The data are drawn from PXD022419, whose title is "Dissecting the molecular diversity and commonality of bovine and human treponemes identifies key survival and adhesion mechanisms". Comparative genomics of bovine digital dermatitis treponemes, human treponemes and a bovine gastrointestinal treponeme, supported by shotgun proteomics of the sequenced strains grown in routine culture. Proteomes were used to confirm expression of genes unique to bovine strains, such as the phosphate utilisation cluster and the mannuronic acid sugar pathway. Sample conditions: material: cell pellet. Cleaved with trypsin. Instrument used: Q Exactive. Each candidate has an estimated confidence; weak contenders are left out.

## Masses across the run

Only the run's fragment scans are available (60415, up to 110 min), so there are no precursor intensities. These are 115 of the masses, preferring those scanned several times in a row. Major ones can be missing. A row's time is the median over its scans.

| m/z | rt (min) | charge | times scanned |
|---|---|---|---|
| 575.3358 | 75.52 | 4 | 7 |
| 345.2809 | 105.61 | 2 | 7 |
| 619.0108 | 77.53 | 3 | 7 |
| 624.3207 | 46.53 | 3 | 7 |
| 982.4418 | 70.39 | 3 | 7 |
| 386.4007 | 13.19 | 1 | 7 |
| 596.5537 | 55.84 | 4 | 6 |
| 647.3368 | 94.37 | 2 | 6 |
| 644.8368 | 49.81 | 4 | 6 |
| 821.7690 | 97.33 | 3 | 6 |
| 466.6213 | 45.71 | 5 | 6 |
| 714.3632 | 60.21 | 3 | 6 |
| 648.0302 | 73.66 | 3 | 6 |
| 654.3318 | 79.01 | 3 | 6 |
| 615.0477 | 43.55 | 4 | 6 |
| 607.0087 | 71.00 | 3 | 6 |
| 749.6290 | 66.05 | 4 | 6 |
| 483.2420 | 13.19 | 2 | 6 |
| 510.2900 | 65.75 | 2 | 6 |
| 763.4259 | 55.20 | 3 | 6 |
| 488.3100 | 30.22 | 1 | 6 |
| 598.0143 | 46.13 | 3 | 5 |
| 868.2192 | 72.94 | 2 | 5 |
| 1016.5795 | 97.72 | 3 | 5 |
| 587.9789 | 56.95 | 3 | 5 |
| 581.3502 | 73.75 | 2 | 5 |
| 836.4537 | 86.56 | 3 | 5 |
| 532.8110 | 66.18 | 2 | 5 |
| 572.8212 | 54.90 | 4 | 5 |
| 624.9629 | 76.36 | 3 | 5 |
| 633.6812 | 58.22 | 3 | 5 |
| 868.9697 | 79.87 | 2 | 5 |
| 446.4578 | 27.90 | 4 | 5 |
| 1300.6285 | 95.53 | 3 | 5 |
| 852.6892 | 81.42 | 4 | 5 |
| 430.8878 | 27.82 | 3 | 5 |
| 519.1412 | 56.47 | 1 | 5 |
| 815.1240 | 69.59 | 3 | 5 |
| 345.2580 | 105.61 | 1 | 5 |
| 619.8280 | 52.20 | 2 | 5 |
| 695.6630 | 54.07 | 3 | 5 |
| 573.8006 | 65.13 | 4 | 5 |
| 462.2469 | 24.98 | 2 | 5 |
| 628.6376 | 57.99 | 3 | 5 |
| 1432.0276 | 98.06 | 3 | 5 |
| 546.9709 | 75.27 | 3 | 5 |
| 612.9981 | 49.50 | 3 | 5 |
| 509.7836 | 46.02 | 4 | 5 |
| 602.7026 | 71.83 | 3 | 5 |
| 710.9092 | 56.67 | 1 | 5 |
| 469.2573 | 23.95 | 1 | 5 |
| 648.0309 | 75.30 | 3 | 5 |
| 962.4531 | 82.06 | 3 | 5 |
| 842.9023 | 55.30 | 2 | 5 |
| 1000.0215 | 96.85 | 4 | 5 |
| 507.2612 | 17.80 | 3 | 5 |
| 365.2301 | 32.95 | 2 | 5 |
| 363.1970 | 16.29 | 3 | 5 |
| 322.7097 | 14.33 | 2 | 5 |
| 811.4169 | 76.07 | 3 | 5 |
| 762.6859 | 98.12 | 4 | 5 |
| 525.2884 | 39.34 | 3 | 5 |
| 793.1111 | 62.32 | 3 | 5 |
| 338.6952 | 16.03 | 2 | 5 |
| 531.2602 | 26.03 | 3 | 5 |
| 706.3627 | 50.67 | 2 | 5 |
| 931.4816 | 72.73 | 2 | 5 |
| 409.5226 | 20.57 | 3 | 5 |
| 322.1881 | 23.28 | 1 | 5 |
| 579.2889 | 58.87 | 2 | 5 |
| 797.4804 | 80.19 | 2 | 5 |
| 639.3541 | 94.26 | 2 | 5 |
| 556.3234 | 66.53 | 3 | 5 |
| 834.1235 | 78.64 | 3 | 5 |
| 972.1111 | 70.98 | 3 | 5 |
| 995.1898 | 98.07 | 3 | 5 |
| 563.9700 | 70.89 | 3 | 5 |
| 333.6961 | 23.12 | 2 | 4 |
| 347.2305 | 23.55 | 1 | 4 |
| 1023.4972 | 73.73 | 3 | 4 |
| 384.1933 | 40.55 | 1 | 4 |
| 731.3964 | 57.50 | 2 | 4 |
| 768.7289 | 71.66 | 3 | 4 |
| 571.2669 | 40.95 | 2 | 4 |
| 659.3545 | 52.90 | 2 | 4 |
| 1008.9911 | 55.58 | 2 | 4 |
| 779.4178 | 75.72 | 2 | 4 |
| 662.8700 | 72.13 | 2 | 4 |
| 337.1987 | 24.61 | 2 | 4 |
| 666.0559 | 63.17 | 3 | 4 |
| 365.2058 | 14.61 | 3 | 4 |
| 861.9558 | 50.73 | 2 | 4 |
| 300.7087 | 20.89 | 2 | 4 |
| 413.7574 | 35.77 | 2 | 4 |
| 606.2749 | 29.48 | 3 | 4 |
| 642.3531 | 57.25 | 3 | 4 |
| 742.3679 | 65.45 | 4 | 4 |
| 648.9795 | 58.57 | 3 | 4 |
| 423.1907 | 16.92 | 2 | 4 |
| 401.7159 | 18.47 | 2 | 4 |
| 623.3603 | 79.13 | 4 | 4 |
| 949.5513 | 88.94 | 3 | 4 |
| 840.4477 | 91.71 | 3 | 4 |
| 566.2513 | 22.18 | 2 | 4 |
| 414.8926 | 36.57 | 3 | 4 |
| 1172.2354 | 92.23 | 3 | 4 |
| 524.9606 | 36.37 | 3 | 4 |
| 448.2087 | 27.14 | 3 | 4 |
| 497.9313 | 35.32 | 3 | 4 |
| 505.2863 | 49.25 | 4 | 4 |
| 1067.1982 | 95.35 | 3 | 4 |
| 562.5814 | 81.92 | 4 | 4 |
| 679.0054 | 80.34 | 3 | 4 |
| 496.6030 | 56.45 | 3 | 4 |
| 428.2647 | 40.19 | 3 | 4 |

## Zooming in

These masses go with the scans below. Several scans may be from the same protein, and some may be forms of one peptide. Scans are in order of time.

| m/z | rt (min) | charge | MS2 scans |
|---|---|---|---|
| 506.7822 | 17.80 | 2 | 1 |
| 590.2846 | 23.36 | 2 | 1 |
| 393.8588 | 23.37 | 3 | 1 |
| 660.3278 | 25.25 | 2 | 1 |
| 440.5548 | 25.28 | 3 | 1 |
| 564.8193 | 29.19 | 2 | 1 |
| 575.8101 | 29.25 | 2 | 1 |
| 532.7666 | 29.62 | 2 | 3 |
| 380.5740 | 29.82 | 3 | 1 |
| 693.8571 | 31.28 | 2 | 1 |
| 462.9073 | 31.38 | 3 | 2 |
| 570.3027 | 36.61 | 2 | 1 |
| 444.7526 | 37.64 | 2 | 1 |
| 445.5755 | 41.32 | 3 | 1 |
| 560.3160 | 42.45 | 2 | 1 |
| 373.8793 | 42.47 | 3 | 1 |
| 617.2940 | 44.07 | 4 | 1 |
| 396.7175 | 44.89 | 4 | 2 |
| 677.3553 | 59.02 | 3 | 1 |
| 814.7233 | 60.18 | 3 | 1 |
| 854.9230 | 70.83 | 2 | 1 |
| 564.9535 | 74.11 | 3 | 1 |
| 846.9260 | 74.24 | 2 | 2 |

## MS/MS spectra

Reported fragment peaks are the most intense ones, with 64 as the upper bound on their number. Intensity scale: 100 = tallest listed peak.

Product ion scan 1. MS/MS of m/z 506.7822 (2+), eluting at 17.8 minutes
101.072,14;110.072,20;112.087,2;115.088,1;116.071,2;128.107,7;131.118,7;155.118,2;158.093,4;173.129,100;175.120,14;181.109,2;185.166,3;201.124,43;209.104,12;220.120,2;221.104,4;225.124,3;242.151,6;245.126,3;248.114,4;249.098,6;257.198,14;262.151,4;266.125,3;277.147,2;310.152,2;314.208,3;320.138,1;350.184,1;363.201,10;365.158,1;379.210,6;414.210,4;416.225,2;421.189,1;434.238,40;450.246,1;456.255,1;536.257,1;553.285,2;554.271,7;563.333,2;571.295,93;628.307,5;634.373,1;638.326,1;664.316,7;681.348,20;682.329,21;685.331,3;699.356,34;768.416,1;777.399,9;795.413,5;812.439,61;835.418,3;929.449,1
Leading candidate: TVLQHATSR
Probability correct: 0.99
Peak assignments: y_1 = 175.120, y_2 = 262.151, y_3 = 363.201, y_4 = 434.238, y_5 = 571.295, y_6 = 699.356, y_6 2+ = 350.184, y_7 = 812.439, y_8 2+ = 456.255, b_2 = 201.124, b_3 = 314.208, y_1-NH3 = 158.093, y_2-NH3 = 245.126, y_4-H2O = 416.225, y_5-H2O = 553.285, y_5-NH3 = 554.271, y_5-H2O 2+ = 277.147, y_6-H2O = 681.348, y_6-NH3 = 682.329, y_7-NH3 = 795.413, a_2 = 173.129, internal-HA-CO = 181.109, internal-HA = 209.104, internal-LQ = 242.151, internal-QH = 266.125, internal-HAT = 310.152, internal-LQH = 379.210, internal-LQHA = 450.246, immonium Q = 101.072, immonium H = 110.072, immonium R-NH3 = 112.087

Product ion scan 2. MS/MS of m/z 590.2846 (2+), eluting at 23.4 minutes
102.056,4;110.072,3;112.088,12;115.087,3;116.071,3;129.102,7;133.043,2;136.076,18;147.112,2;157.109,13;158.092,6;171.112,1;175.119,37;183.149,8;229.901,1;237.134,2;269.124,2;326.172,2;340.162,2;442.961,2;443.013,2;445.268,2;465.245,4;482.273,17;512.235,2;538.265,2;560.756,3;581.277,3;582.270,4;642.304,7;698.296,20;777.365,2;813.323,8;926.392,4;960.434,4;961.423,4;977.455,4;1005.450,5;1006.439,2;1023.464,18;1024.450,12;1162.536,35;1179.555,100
Leading candidate: RPIDC[Carbamidomethyl]YAER
Probability correct: 0.99
Peak assignments: y_1 = 175.119, y_4 = 538.265, y_5 = 698.296, y_6 = 813.323, y_8 = 1023.464, y_8 2+ = 512.235, b_4 = 482.273, b_5 = 642.304, b_8 = 1005.450, y_1-H2O = 157.109, y_1-NH3 = 158.092, y_8-NH3 = 1006.439, b_2-NH3 = 237.134, b_4-NH3 = 465.245, a_8 = 977.455, p-H2O 2+ = 581.277, p = 1179.555, internal-PID = 326.172, immonium E = 102.056, immonium R-NH3 = 112.088, immonium C(cam) = 133.043, immonium Y = 136.076

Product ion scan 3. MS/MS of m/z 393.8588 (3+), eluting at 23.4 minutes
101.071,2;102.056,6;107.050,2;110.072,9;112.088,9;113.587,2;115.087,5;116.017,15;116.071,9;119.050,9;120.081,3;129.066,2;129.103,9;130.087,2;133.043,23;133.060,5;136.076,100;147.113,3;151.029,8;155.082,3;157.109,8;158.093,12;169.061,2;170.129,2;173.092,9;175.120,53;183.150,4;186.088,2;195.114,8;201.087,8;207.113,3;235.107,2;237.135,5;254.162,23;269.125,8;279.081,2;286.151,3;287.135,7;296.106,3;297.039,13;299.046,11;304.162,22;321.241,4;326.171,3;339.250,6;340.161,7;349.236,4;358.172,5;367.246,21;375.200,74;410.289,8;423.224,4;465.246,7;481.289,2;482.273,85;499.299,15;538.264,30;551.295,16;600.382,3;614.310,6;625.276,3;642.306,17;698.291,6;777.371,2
The same neutral mass as scan 2, at another charge and at about the same time. The peaks in common include scan 2's b_4, b_5, y_1, y_4 and y_5.
Leading candidate: RPIDC[Carbamidomethyl]YAER
Probability correct: 0.99
Peak assignments: y_1 = 175.120, y_2 = 304.162, y_3 = 375.200, y_4 = 538.264, y_5 = 698.291, b_2 = 254.162, b_3 = 367.246, b_4 = 482.273, b_5 = 642.306, y_1-H2O = 157.109, y_1-NH3 = 158.093, y_2-H2O = 286.151, y_2-NH3 = 287.135, y_3-NH3 = 358.172, b_2-NH3 = 237.135, b_3-H2O = 349.236, b_4-NH3 = 465.246, b_5-NH3 = 625.276, a_3 = 339.250, a_5 = 614.310, internal-AE-CO = 173.092, internal-AE = 201.087, internal-YA-CO = 207.113, internal-YA = 235.107, internal-PID = 326.171, immonium E = 102.056, immonium R-NH3 = 112.088, immonium C(cam) = 133.043, immonium Y = 136.076

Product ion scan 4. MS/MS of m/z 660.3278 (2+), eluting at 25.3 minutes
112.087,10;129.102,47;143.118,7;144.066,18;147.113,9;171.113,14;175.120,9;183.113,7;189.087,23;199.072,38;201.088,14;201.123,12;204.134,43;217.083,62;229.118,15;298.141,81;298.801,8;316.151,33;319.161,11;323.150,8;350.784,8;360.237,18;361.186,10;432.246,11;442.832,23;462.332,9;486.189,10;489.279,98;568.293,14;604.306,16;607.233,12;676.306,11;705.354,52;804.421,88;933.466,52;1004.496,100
Leading candidate: DTVAEVTDERGK
Probability correct: 0.99
Peak assignments: y_1 = 147.113, y_2 = 204.134, y_3 = 360.237, y_4 = 489.279, y_5 = 604.306, y_6 = 705.354, y_7 = 804.421, y_8 = 933.466, y_9 = 1004.496, b_2 = 217.083, b_3 = 316.151, y_1-H2O = 129.102, b_2-H2O = 199.072, b_3-H2O = 298.141, a_2 = 189.087, internal-VA-CO = 143.118, internal-VA = 171.113, internal-TV-H2O = 183.113, internal-AE = 201.088, internal-TV = 201.123, internal-EV = 229.118, immonium R-NH3 = 112.087

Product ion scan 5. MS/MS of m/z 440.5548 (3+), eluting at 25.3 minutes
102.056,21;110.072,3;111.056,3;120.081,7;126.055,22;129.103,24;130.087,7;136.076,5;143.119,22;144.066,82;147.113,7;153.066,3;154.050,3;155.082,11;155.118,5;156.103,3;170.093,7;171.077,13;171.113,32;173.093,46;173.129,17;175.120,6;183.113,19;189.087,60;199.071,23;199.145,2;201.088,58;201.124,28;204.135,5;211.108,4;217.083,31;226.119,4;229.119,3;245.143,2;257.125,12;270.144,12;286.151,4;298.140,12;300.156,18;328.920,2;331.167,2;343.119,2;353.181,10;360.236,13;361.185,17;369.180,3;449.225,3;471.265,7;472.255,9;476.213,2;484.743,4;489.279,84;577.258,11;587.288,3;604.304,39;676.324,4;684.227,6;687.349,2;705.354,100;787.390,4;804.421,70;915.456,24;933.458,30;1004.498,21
The same neutral mass as scan 4, in a different charge state and at about the same time. The peaks in common include scan 4's y_2, y_3, y_4, y_5, y_6, y_7, y_8 and y_9.
Leading candidate: DTVAEVTDERGK
Probability correct: 0.99
Peak assignments: y_1 = 147.113, y_2 = 204.135, y_3 = 360.236, y_4 = 489.279, y_4 2+ = 245.143, y_5 = 604.304, y_6 = 705.354, y_6 2+ = 353.181, y_7 = 804.421, y_8 = 933.458, y_9 = 1004.498, b_2 = 217.083, y_1-H2O = 129.103, y_1-NH3 = 130.087, y_4-H2O = 471.265, y_4-NH3 = 472.255, y_6-H2O = 687.349, y_7-NH3 = 787.390, y_8-H2O = 915.456, b_2-H2O = 199.071, b_3-H2O = 298.140, b_4-H2O = 369.180, a_2 = 189.087, internal-VA-CO = 143.119, internal-VA = 171.113, internal-AE-CO = 173.093, internal-TV-CO = 173.129, internal-TV-H2O = 183.113, internal-AE = 201.088, internal-TV = 201.124, internal-EV-H2O = 211.108, internal-EV = 229.119, internal-ER = 286.151, internal-VAE = 300.156, immonium E = 102.056

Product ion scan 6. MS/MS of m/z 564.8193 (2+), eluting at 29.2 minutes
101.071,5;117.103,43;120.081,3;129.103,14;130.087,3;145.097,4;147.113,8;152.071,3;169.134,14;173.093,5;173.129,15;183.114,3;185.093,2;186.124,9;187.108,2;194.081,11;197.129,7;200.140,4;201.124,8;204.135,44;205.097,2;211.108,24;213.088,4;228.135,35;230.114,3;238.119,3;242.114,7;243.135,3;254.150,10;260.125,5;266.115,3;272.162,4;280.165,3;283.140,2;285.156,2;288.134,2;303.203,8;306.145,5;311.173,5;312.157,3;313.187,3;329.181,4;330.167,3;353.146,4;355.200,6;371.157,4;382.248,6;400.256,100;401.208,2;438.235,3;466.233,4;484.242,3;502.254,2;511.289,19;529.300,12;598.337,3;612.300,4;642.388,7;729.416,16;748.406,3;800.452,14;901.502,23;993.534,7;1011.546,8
Leading candidate: VQTASIEPVGK
Probability correct: 0.99
Peak assignments: y_1 = 147.113, y_2 = 204.135, y_3 = 303.203, y_4 = 400.256, y_5 = 529.300, y_6 = 642.388, y_7 = 729.416, y_8 = 800.452, y_9 = 901.502, b_2 = 228.135, b_3 = 329.181, y_1-H2O = 129.103, y_1-NH3 = 130.087, y_2-H2O = 186.124, y_2-NH3 = 187.108, y_4-H2O = 382.248, y_5-H2O = 511.289, y_10-H2O = 1011.546, b_2-NH3 = 211.108, b_3-H2O = 311.173, b_3-NH3 = 312.157, a_2 = 200.140, internal-TA-CO = 145.097, internal-PV-CO = 169.134, internal-TA = 173.093, internal-SI-CO = 173.129, internal-SI-H2O = 183.114, internal-PV = 197.129, internal-SI = 201.124, internal-QT = 230.114, internal-TAS-H2O = 242.114, internal-IE = 243.135, internal-PVG = 254.150, internal-TAS = 260.125, internal-ASI = 272.162, internal-SIE = 330.167, immonium Q = 101.071

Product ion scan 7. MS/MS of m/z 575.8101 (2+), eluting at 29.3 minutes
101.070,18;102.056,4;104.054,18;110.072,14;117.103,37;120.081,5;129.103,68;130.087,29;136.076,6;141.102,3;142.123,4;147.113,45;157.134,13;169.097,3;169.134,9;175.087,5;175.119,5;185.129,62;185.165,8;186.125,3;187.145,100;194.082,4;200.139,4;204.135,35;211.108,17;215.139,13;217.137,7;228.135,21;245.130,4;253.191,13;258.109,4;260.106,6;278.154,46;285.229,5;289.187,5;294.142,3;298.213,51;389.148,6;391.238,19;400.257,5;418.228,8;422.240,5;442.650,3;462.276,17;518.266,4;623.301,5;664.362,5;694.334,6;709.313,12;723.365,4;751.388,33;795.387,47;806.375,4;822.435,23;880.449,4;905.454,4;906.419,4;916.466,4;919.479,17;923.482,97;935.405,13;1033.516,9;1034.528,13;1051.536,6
Against scan 6, this peptide measures about 21.98 Da heavier. Recurring here: that scan's b_2, y_1, y_2 and y_4. Shifted by that mass: that scan's y_6 to 664.362, y_8 to 822.435, y_9 to 923.482.
Leading candidate: VQTASIEPVGK with a sodium ion in place of a proton (+21.982 Da) (unlocalised)
Probability correct: 0.90
Peak assignments: y_1 = 147.113, y_2 = 204.135, y_4 = 400.257, y_6 = 664.362, y_8 = 822.435, y_9 = 923.482, y_10 = 1051.536, b_2 = 228.135, y_1-H2O = 129.103, y_1-NH3 = 130.087, y_2-H2O = 186.125, b_2-NH3 = 211.108, a_2 = 200.139, immonium Q = 101.070

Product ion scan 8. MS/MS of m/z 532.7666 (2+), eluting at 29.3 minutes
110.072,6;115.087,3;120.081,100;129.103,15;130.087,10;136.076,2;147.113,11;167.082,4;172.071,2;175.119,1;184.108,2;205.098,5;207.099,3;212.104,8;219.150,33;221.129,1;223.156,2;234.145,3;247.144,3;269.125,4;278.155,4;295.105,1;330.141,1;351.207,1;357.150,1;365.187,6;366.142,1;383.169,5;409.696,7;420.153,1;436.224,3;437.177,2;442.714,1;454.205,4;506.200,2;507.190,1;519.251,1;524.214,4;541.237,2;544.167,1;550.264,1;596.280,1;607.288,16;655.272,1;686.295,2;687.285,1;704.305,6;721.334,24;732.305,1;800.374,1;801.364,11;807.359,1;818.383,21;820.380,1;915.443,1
Leading candidate: VFPNGNASMK
Probability correct: 0.99
Peak assignments: y_1 = 147.113, y_2 = 278.155, y_3 = 365.187, y_4 = 436.224, y_5 = 550.264, y_6 = 607.288, y_7 = 721.334, y_8 = 818.383, y_8 2+ = 409.696, b_2 = 247.144, y_1-H2O = 129.103, y_1-NH3 = 130.087, y_7-NH3 = 704.305, y_8-H2O = 800.374, y_8-NH3 = 801.364, a_2 = 219.150, internal-NG = 172.071, internal-PN-CO = 184.108, internal-PN = 212.104, internal-PNG = 269.125, internal-GNAS = 330.141, internal-NGNA = 357.150, internal-PNGN = 383.169, internal-PNGNA = 454.205, internal-PNGNAS = 541.237, immonium F = 120.081

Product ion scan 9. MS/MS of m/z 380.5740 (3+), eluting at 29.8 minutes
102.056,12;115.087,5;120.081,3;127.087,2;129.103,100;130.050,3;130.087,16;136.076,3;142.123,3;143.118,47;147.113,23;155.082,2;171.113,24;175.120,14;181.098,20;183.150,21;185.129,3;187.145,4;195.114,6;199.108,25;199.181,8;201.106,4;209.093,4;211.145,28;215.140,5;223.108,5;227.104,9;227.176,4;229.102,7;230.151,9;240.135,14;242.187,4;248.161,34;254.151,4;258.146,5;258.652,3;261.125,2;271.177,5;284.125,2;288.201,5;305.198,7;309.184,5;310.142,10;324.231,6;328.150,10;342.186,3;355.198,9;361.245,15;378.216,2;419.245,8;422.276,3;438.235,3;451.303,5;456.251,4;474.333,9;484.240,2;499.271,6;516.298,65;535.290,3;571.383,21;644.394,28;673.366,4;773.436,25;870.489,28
Leading candidate: LKPTEPLITK
Probability correct: 0.99
Peak assignments: y_1 = 147.113, y_2 = 248.161, y_3 = 361.245, y_4 = 474.333, y_5 = 571.383, b_2 = 242.187, y_1-H2O = 129.103, y_1-NH3 = 130.087, y_2-H2O = 230.151, b_4-H2O = 422.276, immonium E = 102.056
Likely co-fragmented peptide: GLTPEKPMIR/3 at m/z 381.22, with b_2 = 171.113, y_1 = 175.120, y_2 = 288.201, y_3 = 419.245, y_4 = 516.298, y_5 = 644.394, y_6 = 773.436, y_7 = 870.489

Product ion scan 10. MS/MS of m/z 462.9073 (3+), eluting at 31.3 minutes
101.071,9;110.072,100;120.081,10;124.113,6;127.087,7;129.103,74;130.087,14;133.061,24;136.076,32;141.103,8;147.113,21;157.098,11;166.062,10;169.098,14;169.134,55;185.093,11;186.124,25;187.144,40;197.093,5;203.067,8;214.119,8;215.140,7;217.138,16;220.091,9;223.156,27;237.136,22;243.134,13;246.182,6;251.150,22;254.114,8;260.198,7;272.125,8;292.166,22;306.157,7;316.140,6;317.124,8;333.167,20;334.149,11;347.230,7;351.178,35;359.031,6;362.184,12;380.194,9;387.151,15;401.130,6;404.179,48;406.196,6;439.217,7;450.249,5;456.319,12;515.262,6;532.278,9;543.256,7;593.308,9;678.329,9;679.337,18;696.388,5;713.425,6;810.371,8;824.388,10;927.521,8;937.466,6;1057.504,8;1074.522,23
Leading candidate: VNVHIEYKPSSN
Probability correct: 0.99
Peak assignments: y_1 = 133.061, y_2 = 220.091, y_4 = 404.179, y_5 = 532.278, y_7 = 824.388, y_8 = 937.466, y_9 = 1074.522, b_2 = 214.119, b_4 = 450.249, y_2-NH3 = 203.067, y_4-NH3 = 387.151, y_9-NH3 = 1057.504, b_2-NH3 = 197.093, a_2 = 186.124, internal-PSS-H2O = 254.114, internal-PSS = 272.125, internal-NVH = 351.178, internal-HIE-H2O = 362.184, internal-HIE = 380.194, internal-IEY = 406.196, internal-HIEY = 543.256, immonium H = 110.072, immonium Y = 136.076

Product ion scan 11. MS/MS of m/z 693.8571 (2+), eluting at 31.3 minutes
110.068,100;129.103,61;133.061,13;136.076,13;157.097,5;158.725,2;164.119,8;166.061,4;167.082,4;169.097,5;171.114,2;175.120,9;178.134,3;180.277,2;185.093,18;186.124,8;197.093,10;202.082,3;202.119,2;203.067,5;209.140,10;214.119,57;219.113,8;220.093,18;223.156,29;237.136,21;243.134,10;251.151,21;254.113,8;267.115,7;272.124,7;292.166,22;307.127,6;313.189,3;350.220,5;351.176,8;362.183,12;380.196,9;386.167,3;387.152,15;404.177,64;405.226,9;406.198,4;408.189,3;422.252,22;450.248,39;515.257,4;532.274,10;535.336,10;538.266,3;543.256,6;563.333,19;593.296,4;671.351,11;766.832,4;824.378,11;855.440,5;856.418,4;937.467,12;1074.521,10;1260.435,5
The same neutral mass as scan 10, at another charge and at about the same time. Shared peaks include that scan's b_4, y_1, y_2, y_4, y_5, y_7, y_8 and y_9.
Leading candidate: VNVHIEYKPSSN
Probability correct: 0.99
Peak assignments: y_1 = 133.061, y_2 = 220.093, y_3 = 307.127, y_4 = 404.177, y_5 = 532.274, y_7 = 824.378, y_8 = 937.467, y_9 = 1074.521, b_2 = 214.119, b_3 = 313.189, b_4 = 450.248, b_5 = 563.333, b_7 = 855.440, y_2-H2O = 202.082, y_2-NH3 = 203.067, y_4-H2O = 386.167, y_4-NH3 = 387.152, b_2-NH3 = 197.093, a_2 = 186.124, a_4 = 422.252, a_5 = 535.336, internal-PS-CO = 157.097, internal-PS-H2O = 167.082, internal-PS = 185.093, internal-VH-CO = 209.140, internal-HI-CO = 223.156, internal-VH = 237.136, internal-IE = 243.134, internal-HI = 251.151, internal-PSS-H2O = 254.113, internal-PSS = 272.124, internal-YK = 292.166, internal-VHI = 350.220, internal-NVH = 351.176, internal-HIE-H2O = 362.183, internal-HIE = 380.196, internal-IEY = 406.198, internal-HIEY = 543.256, immonium Y = 136.076

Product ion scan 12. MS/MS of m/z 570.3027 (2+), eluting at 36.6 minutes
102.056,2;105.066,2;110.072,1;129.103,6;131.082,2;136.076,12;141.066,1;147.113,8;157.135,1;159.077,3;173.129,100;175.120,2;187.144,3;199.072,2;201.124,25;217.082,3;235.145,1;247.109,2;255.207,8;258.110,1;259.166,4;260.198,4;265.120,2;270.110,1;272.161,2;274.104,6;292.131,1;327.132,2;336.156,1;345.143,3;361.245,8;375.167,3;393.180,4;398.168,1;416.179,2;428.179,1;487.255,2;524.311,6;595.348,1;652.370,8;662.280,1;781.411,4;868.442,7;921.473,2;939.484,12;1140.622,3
Leading candidate: SIASEGAYTLK
Probability correct: 0.99
Peak assignments: y_1 = 147.113, y_2 = 260.198, y_3 = 361.245, y_4 = 524.311, y_5 = 595.348, y_6 = 652.370, y_7 = 781.411, y_8 = 868.442, y_9 = 939.484, b_2 = 201.124, b_3 = 272.161, y_1-H2O = 129.103, y_9-H2O = 921.473, a_2 = 173.129, internal-AS-CO = 131.082, internal-AS-H2O = 141.066, internal-AS = 159.077, internal-SE-H2O = 199.072, internal-SE = 217.082, internal-YT-H2O = 247.109, internal-EGA = 258.110, internal-YT = 265.120, internal-SEG = 274.104, internal-GAY = 292.131, internal-AYT = 336.156, internal-ASEG = 345.143, internal-GAYT = 393.180, immonium E = 102.056, immonium Y = 136.076

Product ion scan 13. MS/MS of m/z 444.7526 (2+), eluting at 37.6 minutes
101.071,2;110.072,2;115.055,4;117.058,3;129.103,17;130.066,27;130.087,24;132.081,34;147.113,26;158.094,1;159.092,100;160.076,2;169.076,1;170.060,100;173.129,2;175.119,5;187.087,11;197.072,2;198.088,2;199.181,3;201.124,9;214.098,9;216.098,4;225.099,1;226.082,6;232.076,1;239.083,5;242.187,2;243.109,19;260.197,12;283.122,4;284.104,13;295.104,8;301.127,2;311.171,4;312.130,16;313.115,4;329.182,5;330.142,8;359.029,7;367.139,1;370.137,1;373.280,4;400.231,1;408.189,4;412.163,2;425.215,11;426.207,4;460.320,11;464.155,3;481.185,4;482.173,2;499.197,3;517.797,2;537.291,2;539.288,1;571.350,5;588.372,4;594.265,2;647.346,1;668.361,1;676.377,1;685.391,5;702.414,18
Leading candidate: WNQSLIK
Probability correct: 0.99
Peak assignments: y_1 = 147.113, y_2 = 260.197, y_3 = 373.280, y_5 = 588.372, y_6 = 702.414, b_2 = 301.127, y_1-H2O = 129.103, y_1-NH3 = 130.087, y_2-H2O = 242.187, y_5-NH3 = 571.350, y_6-NH3 = 685.391, b_2-H2O = 283.122, b_2-NH3 = 284.104, b_3-NH3 = 412.163, b_4-NH3 = 499.197, internal-QSL-H2O = 311.171, internal-NQS-H2O = 312.130, internal-QSL = 329.182, internal-NQS = 330.142, immonium Q = 101.071, immonium W = 159.092

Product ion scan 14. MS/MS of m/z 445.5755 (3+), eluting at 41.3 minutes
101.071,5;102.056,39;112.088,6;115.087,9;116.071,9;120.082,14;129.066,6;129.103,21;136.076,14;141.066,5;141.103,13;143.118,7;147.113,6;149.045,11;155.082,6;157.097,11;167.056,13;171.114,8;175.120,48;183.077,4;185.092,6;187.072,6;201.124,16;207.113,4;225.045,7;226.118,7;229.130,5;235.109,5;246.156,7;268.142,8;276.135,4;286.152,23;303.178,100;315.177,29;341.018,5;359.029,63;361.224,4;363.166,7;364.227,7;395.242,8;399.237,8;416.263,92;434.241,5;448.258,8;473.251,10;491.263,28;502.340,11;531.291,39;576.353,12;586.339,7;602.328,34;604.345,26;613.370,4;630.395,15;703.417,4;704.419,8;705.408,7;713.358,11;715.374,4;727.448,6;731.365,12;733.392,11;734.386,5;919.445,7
Leading candidate: KSFAGLEADIGAR
Probability correct: 0.99
Peak assignments: y_1 = 175.120, y_2 = 246.156, y_3 = 303.178, y_4 = 416.263, y_5 = 531.291, y_6 = 602.328, y_7 = 731.365, b_4 = 434.241, b_5 = 491.263, b_6 = 604.345, b_7 = 733.392, y_2-NH3 = 229.130, y_3-NH3 = 286.152, y_4-NH3 = 399.237, y_7-H2O = 713.358, b_5-H2O = 473.251, b_6-H2O = 586.339, b_7-H2O = 715.374, a_6 = 576.353, internal-AG-CO = 101.071, internal-AG = 129.066, internal-GL-CO = 143.118, internal-GL = 171.114, internal-AD = 187.072, internal-SF-CO = 207.113, internal-SF = 235.109, internal-FAG = 276.135, internal-SFAG = 363.166, immonium E = 102.056, immonium R-NH3 = 112.088, immonium F = 120.082

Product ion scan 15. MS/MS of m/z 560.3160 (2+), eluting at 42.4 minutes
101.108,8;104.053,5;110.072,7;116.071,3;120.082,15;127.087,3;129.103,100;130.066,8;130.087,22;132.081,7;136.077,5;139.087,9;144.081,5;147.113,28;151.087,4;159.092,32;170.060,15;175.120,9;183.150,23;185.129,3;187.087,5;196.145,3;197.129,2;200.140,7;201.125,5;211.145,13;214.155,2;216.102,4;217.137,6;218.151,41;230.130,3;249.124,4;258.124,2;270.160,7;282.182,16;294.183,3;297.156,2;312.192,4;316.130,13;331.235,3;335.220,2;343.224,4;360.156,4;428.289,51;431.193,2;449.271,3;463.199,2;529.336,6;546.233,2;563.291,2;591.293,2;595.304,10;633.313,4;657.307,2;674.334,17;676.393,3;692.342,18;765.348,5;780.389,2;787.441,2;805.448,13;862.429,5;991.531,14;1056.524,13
Leading candidate: KWEFTPIAK
Probability correct: 0.99
Peak assignments: y_1 = 147.113, y_2 = 218.151, y_3 = 331.235, y_4 = 428.289, y_5 = 529.336, y_7 = 805.448, y_8 = 991.531, b_4 = 591.293, b_5 = 692.342, y_1-H2O = 129.103, y_1-NH3 = 130.087, y_2-H2O = 200.140, y_2-NH3 = 201.125, y_7-H2O = 787.441, b_5-H2O = 674.334, a_1 = 101.108, internal-PI-CO = 183.150, internal-IA = 185.129, internal-PI = 211.145, internal-FT = 249.124, internal-PIA = 282.182, internal-TPI-H2O = 294.183, internal-TPI = 312.192, internal-WE = 316.130, internal-WEF = 463.199, immonium F = 120.082, immonium W = 159.092

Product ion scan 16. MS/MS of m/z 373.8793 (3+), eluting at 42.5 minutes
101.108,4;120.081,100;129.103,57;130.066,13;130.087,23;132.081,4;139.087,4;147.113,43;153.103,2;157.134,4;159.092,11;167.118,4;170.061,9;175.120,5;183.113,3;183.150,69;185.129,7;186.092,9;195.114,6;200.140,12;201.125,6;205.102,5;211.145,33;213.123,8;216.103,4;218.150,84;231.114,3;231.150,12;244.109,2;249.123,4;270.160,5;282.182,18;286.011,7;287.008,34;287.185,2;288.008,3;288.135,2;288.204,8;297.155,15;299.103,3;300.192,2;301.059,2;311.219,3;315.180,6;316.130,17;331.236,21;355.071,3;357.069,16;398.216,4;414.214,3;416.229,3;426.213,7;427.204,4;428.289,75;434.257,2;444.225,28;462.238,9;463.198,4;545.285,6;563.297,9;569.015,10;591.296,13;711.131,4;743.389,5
Same neutral mass as scan 15, in a different charge state and at about the same time. Shared peaks include that scan's b_4, y_1, y_2, y_3 and y_4.
Leading candidate: KWEFTPIAK
Probability correct: 0.99
Peak assignments: y_1 = 147.113, y_2 = 218.150, y_3 = 331.236, y_4 = 428.289, b_2 = 315.180, b_3 = 444.225, b_4 = 591.296, y_1-H2O = 129.103, y_1-NH3 = 130.087, y_2-H2O = 200.140, y_2-NH3 = 201.125, b_3-H2O = 426.213, b_3-NH3 = 427.204, a_1 = 101.108, a_2 = 287.185, a_3 = 416.229, a_4 = 563.297, internal-IA-CO = 157.134, internal-PI-CO = 183.150, internal-IA = 185.129, internal-PI = 211.145, internal-FT-H2O = 231.114, internal-FT = 249.123, internal-PIA = 282.182, internal-WE-CO = 288.135, internal-WE = 316.130, internal-WEF = 463.198, immonium F = 120.081, immonium W = 159.092

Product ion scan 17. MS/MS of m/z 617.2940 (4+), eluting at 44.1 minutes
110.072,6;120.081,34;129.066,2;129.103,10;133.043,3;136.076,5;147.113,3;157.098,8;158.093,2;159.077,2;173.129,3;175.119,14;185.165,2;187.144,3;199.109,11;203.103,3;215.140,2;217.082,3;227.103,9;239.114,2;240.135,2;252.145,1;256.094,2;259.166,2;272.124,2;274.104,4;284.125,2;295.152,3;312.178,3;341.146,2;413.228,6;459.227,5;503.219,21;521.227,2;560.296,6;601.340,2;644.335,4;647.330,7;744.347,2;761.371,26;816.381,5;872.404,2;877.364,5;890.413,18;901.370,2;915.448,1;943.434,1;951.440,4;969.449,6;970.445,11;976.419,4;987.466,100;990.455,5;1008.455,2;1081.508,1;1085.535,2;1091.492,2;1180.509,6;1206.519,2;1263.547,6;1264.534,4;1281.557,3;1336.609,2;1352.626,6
Leading candidate: VGDTLTRGDC[Carbamidomethyl]FGTVPENSFTHR
Probability correct: 0.99
Peak assignments: y_1 = 175.119, y_2 = 312.178, y_3 = 413.228, y_4 = 560.296, y_5 = 647.330, y_6 = 761.371, y_7 = 890.413, y_8 = 987.466, b_2 = 157.098, b_3 = 272.124, b_9 = 915.448, y_1-NH3 = 158.093, y_2-NH3 = 295.152, y_6-NH3 = 744.347, y_7-H2O = 872.404, y_8-H2O = 969.449, y_8-NH3 = 970.445, a_2 = 129.103, internal-GT = 159.077, internal-TL-CO = 187.144, internal-PE-CO = 199.109, internal-TL = 215.140, internal-DT = 217.082, internal-PE = 227.103, internal-TH = 239.114, internal-GDT-H2O = 256.094, internal-GDT = 274.104, internal-PEN = 341.146, immonium H = 110.072, immonium F = 120.081, immonium C(cam) = 133.043

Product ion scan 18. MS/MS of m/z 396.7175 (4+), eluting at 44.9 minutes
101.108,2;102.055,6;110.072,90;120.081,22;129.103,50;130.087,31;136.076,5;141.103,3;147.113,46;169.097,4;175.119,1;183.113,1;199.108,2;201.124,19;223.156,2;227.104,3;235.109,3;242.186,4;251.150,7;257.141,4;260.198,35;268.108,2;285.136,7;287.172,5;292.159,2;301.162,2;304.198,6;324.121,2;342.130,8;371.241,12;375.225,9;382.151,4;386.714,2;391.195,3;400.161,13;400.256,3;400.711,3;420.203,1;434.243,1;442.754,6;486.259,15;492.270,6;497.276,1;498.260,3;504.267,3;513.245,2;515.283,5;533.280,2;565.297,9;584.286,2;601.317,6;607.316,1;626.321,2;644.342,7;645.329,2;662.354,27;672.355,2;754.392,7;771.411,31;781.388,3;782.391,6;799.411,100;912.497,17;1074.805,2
Leading candidate: KGTIDFHLAPEDLK
Probability correct: 0.99
Peak assignments: y_1 = 147.113, y_2 = 260.198, y_3 = 375.225, y_4 = 504.267, y_5 = 601.317, y_5 2+ = 301.162, y_6 = 672.355, b_3 = 287.172, b_4 = 400.256, b_5 = 515.283, b_6 = 662.354, b_7 = 799.411, b_8 = 912.497, b_9 2+ = 492.270, y_1-H2O = 129.103, y_1-NH3 = 130.087, y_2-H2O = 242.186, y_4-H2O = 486.259, y_5-H2O 2+ = 292.159, b_2-NH3 = 169.097, b_5-H2O = 497.276, b_5-NH3 = 498.260, b_6-H2O = 644.342, b_6-NH3 = 645.329, b_7-NH3 = 782.391, a_1 = 101.108, a_7 = 771.411, internal-PE-CO = 199.108, internal-HL-CO = 223.156, internal-PE = 227.104, internal-HL = 251.150, internal-FH-CO = 257.141, internal-FH = 285.136, internal-PED-H2O = 324.121, internal-PED = 342.130, internal-DFH = 400.161, internal-IDFH = 513.245, immonium E = 102.055, immonium H = 110.072, immonium F = 120.081

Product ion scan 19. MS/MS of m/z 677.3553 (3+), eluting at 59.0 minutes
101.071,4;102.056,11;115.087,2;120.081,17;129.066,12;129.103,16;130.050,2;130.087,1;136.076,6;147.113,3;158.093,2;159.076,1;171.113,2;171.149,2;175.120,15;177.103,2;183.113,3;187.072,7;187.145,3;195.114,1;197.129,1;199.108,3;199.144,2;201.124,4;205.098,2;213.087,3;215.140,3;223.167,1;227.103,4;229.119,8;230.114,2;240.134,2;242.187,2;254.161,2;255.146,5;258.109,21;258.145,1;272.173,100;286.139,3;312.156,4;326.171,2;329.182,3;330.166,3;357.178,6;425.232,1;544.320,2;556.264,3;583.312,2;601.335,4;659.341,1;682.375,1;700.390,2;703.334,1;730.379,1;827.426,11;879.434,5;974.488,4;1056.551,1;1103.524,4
Leading candidate: AGEVVETLKEFPELTDPR
Probability correct: 0.99
Peak assignments: y_1 = 175.120, y_2 = 272.173, y_5 = 601.335, y_6 = 730.379, y_7 = 827.426, y_8 = 974.488, y_9 = 1103.524, b_2 = 129.066, b_3 = 258.109, b_4 = 357.178, b_10 = 1056.551, y_1-NH3 = 158.093, y_2-H2O = 254.161, y_2-NH3 = 255.146, a_2 = 101.071, a_3 = 230.114, a_4 = 329.182, internal-GE-CO = 159.076, internal-VV-CO = 171.149, internal-GE = 187.072, internal-TL-CO = 187.145, internal-TL-H2O = 197.129, internal-PE-CO = 199.108, internal-VV = 199.144, internal-EV-CO = 201.124, internal-DP = 213.087, internal-TL = 215.140, internal-PE = 227.103, internal-EV = 229.119, internal-KE-H2O = 240.134, internal-LK = 242.187, internal-KE = 258.145, internal-GEV = 286.139, internal-VET-H2O = 312.156, internal-VET = 330.166, internal-PELTD = 556.264, immonium E = 102.056, immonium F = 120.081

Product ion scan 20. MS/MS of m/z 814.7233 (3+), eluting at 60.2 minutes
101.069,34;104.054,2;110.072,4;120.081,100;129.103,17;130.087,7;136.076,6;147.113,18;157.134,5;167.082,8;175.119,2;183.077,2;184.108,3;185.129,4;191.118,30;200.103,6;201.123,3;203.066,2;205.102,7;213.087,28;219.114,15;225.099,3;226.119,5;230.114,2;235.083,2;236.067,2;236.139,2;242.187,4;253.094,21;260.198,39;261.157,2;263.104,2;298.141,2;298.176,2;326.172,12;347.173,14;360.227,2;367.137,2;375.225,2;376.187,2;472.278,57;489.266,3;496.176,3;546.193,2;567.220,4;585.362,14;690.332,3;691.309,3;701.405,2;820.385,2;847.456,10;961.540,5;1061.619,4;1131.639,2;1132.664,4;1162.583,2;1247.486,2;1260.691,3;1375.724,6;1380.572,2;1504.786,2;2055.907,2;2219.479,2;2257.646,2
Leading candidate: FAQMSDTQENKDSIFDIPDIK
Probability correct: 0.90
Peak assignments: y_1 = 147.113, y_2 = 260.198, y_3 = 375.225, y_4 = 472.278, y_5 = 585.362, y_7 = 847.456, b_2 = 219.114, b_3 = 347.173, y_1-H2O = 129.103, y_1-NH3 = 130.087, y_2-H2O = 242.187, a_2 = 191.118, internal-AQ = 200.103, internal-SI = 201.123, internal-SD = 203.066, internal-PD = 213.087, internal-TQ = 230.114, internal-FD = 263.104, internal-DIP = 326.172, internal-IFD = 376.187, immonium M = 104.054, immonium F = 120.081

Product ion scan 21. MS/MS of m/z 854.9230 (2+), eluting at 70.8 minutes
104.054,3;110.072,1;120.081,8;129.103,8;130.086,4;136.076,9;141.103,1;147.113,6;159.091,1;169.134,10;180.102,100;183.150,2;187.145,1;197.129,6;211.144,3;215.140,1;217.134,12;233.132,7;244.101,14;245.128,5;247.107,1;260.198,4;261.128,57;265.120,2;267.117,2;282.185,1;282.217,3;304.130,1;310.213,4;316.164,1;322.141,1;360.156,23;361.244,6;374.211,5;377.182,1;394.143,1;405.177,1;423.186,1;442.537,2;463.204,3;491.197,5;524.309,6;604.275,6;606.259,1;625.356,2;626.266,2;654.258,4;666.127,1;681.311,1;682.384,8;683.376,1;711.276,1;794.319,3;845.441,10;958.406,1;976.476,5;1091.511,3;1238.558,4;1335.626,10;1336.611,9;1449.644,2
Leading candidate: IM[Oxidation]LPFDMYGTYTLK
Probability correct: 0.99
Peak assignments: y_1 = 147.113, y_2 = 260.198, y_3 = 361.244, y_4 = 524.309, y_5 = 625.356, y_6 = 682.384, y_7 = 845.441, y_8 = 976.476, y_9 = 1091.511, y_10 = 1238.558, y_11 = 1335.626, b_2 = 261.128, b_3 = 374.211, b_12 = 1449.644, y_1-H2O = 129.103, y_1-NH3 = 130.086, b_2-CH4SO = 197.129, b_3-CH4SO = 310.213, a_2 = 233.132, internal-YGT-H2O = 304.130, internal-YGT = 322.141, internal-PFD = 360.156, internal-FDM = 394.143, internal-GTYT = 423.186, internal-PFDM = 491.197, internal-PFDMY = 654.258, immonium M = 104.054, immonium F = 120.081, immonium Y = 136.076

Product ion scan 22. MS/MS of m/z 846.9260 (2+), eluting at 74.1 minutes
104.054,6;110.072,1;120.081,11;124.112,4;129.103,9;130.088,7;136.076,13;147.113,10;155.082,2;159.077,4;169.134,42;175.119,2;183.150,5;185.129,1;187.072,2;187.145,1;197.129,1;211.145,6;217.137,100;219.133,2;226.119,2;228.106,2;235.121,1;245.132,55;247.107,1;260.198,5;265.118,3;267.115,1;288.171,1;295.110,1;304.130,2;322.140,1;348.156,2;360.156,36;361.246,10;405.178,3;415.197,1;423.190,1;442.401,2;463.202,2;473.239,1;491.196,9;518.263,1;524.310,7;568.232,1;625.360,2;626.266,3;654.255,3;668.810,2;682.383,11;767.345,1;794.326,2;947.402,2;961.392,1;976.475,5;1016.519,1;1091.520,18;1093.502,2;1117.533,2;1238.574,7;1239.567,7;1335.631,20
Against scan 21, this peptide measures about 15.99 Da lighter. Recurring here: scan 21's y_3, y_4, y_5, y_6, y_8, y_9, y_10 and y_11. Shifted by that mass: scan 21's b_2 to 245.132.
Leading candidate: IMLPFDMYGTYTLK
Probability correct: 0.99
Peak assignments: y_1 = 147.113, y_2 = 260.198, y_3 = 361.246, y_4 = 524.310, y_5 = 625.360, y_6 = 682.383, y_8 = 976.475, y_9 = 1091.520, y_10 = 1238.574, y_11 = 1335.631, b_2 = 245.132, y_1-H2O = 129.103, y_1-NH3 = 130.088, a_2 = 217.137, internal-GT = 159.077, internal-LP-CO = 183.150, internal-LP = 211.145, internal-TY-H2O = 247.107, internal-TY = 265.118, internal-MY-CO = 267.115, internal-MY = 295.110, internal-YGT-H2O = 304.130, internal-YGT = 322.140, internal-PFD = 360.156, internal-GTYT = 423.190, internal-LPFD = 473.239, internal-PFDM = 491.196, immonium M = 104.054, immonium F = 120.081, immonium Y = 136.076, y_10 13C = 1239.567

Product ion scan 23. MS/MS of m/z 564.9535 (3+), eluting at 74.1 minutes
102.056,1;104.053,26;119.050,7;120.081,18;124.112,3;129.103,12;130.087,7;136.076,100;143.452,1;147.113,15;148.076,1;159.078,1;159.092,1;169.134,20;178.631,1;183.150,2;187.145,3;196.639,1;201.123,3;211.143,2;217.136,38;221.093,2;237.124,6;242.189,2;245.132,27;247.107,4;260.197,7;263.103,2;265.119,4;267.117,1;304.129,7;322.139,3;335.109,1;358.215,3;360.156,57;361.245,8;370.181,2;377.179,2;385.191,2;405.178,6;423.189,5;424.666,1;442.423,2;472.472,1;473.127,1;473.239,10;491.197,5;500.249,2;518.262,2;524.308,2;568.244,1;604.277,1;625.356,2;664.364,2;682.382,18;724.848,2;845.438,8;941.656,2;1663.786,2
Same neutral mass as scan 22, in a different charge state and at about the same time. Shared peaks include scan 22's b_2, y_1, y_2, y_3, y_4, y_5 and y_6.
Leading candidate: IMLPFDMYGTYTLK
Probability correct: 0.99
Peak assignments: y_1 = 147.113, y_2 = 260.197, y_3 = 361.245, y_4 = 524.308, y_5 = 625.356, y_6 = 682.382, y_7 = 845.438, b_2 = 245.132, b_3 = 358.215, y_1-H2O = 129.103, y_1-NH3 = 130.087, y_2-H2O = 242.189, y_6-H2O = 664.364, a_2 = 217.136, internal-GT = 159.078, internal-LP-CO = 183.150, internal-LP = 211.143, internal-YG = 221.093, internal-TY-CO = 237.124, internal-TY-H2O = 247.107, internal-FD = 263.103, internal-TY = 265.119, internal-YGT-H2O = 304.129, internal-YGT = 322.139, internal-PFD = 360.156, internal-GTYT = 423.189, internal-LPFD = 473.239, internal-PFDM = 491.197, immonium M = 104.053, immonium F = 120.081, immonium Y = 136.076

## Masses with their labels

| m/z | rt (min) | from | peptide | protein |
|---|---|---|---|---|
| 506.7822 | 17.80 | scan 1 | TVLQHATSR | atpA |
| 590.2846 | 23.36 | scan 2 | RPIDC[Carbamidomethyl]YAER | atpA |
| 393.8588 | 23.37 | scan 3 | RPIDC[Carbamidomethyl]YAER | atpA |
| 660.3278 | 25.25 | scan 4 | DTVAEVTDERGK | atpA |
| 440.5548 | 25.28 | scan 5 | DTVAEVTDERGK | atpA |
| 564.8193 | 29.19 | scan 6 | VQTASIEPVGK | Lipoprotein (A0A0B7GR82) |
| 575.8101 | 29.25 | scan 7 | VQTASIEPVGK and a sodium ion in place of a proton (+21.982 Da), position not fixed by the fragments | Lipoprotein (A0A0B7GR82) |
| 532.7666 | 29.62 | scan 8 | VFPNGNASMK | Lipoprotein (A0A0B7GR82) |
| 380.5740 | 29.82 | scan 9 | LKPTEPLITK | atpA |
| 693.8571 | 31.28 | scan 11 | VNVHIEYKPSSN | Lipoprotein (A0A0B7GR82) |
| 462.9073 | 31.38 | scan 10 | VNVHIEYKPSSN | Lipoprotein (A0A0B7GR82) |
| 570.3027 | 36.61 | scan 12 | SIASEGAYTLK | atpA |
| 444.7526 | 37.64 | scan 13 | WNQSLIK | Lipoprotein (A0A0B7GR82) |
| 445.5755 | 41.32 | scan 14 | KSFAGLEADIGAR | Lipoprotein (A0A0B7GR82) |
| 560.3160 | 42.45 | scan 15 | KWEFTPIAK | atpA |
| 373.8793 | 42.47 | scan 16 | KWEFTPIAK | atpA |
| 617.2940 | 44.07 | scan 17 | VGDTLTRGDC[Carbamidomethyl]FGTVPENSFTHR | atpA |
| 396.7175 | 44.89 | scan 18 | KGTIDFHLAPEDLK | Lipoprotein (A0A0B7GR82) |
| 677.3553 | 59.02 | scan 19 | AGEVVETLKEFPELTDPR | atpA |
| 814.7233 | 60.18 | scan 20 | FAQMSDTQENKDSIFDIPDIK | Lipoprotein (A0A0B7GR82) |
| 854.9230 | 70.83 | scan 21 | IM[Oxidation]LPFDMYGTYTLK | atpA |
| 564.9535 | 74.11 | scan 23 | IMLPFDMYGTYTLK | atpA |
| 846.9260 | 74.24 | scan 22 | IMLPFDMYGTYTLK | atpA |

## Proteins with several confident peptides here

- Scans 1, 2, 3, 4, 5, 9, 12, 15, 16, 17, 19, 21, 22 and 23: 9 peptides of V-type ATP synthase alpha chain (atpA, A0A0B7GVM1, Treponema phagedenis). These scans cover residues 120-187, 201-219, 246-254 and 270-287 of its 591 residues.
- Scans 6, 7, 8, 10, 11, 13, 14, 18 and 20: 7 peptides of Lipoprotein (FUT82_06000, A0A0B7GR82, Treponema phagedenis). These scans cover residues 29-38, 54-74, 90-109, 116-129, 192-202 and 228-239 of its 239 residues.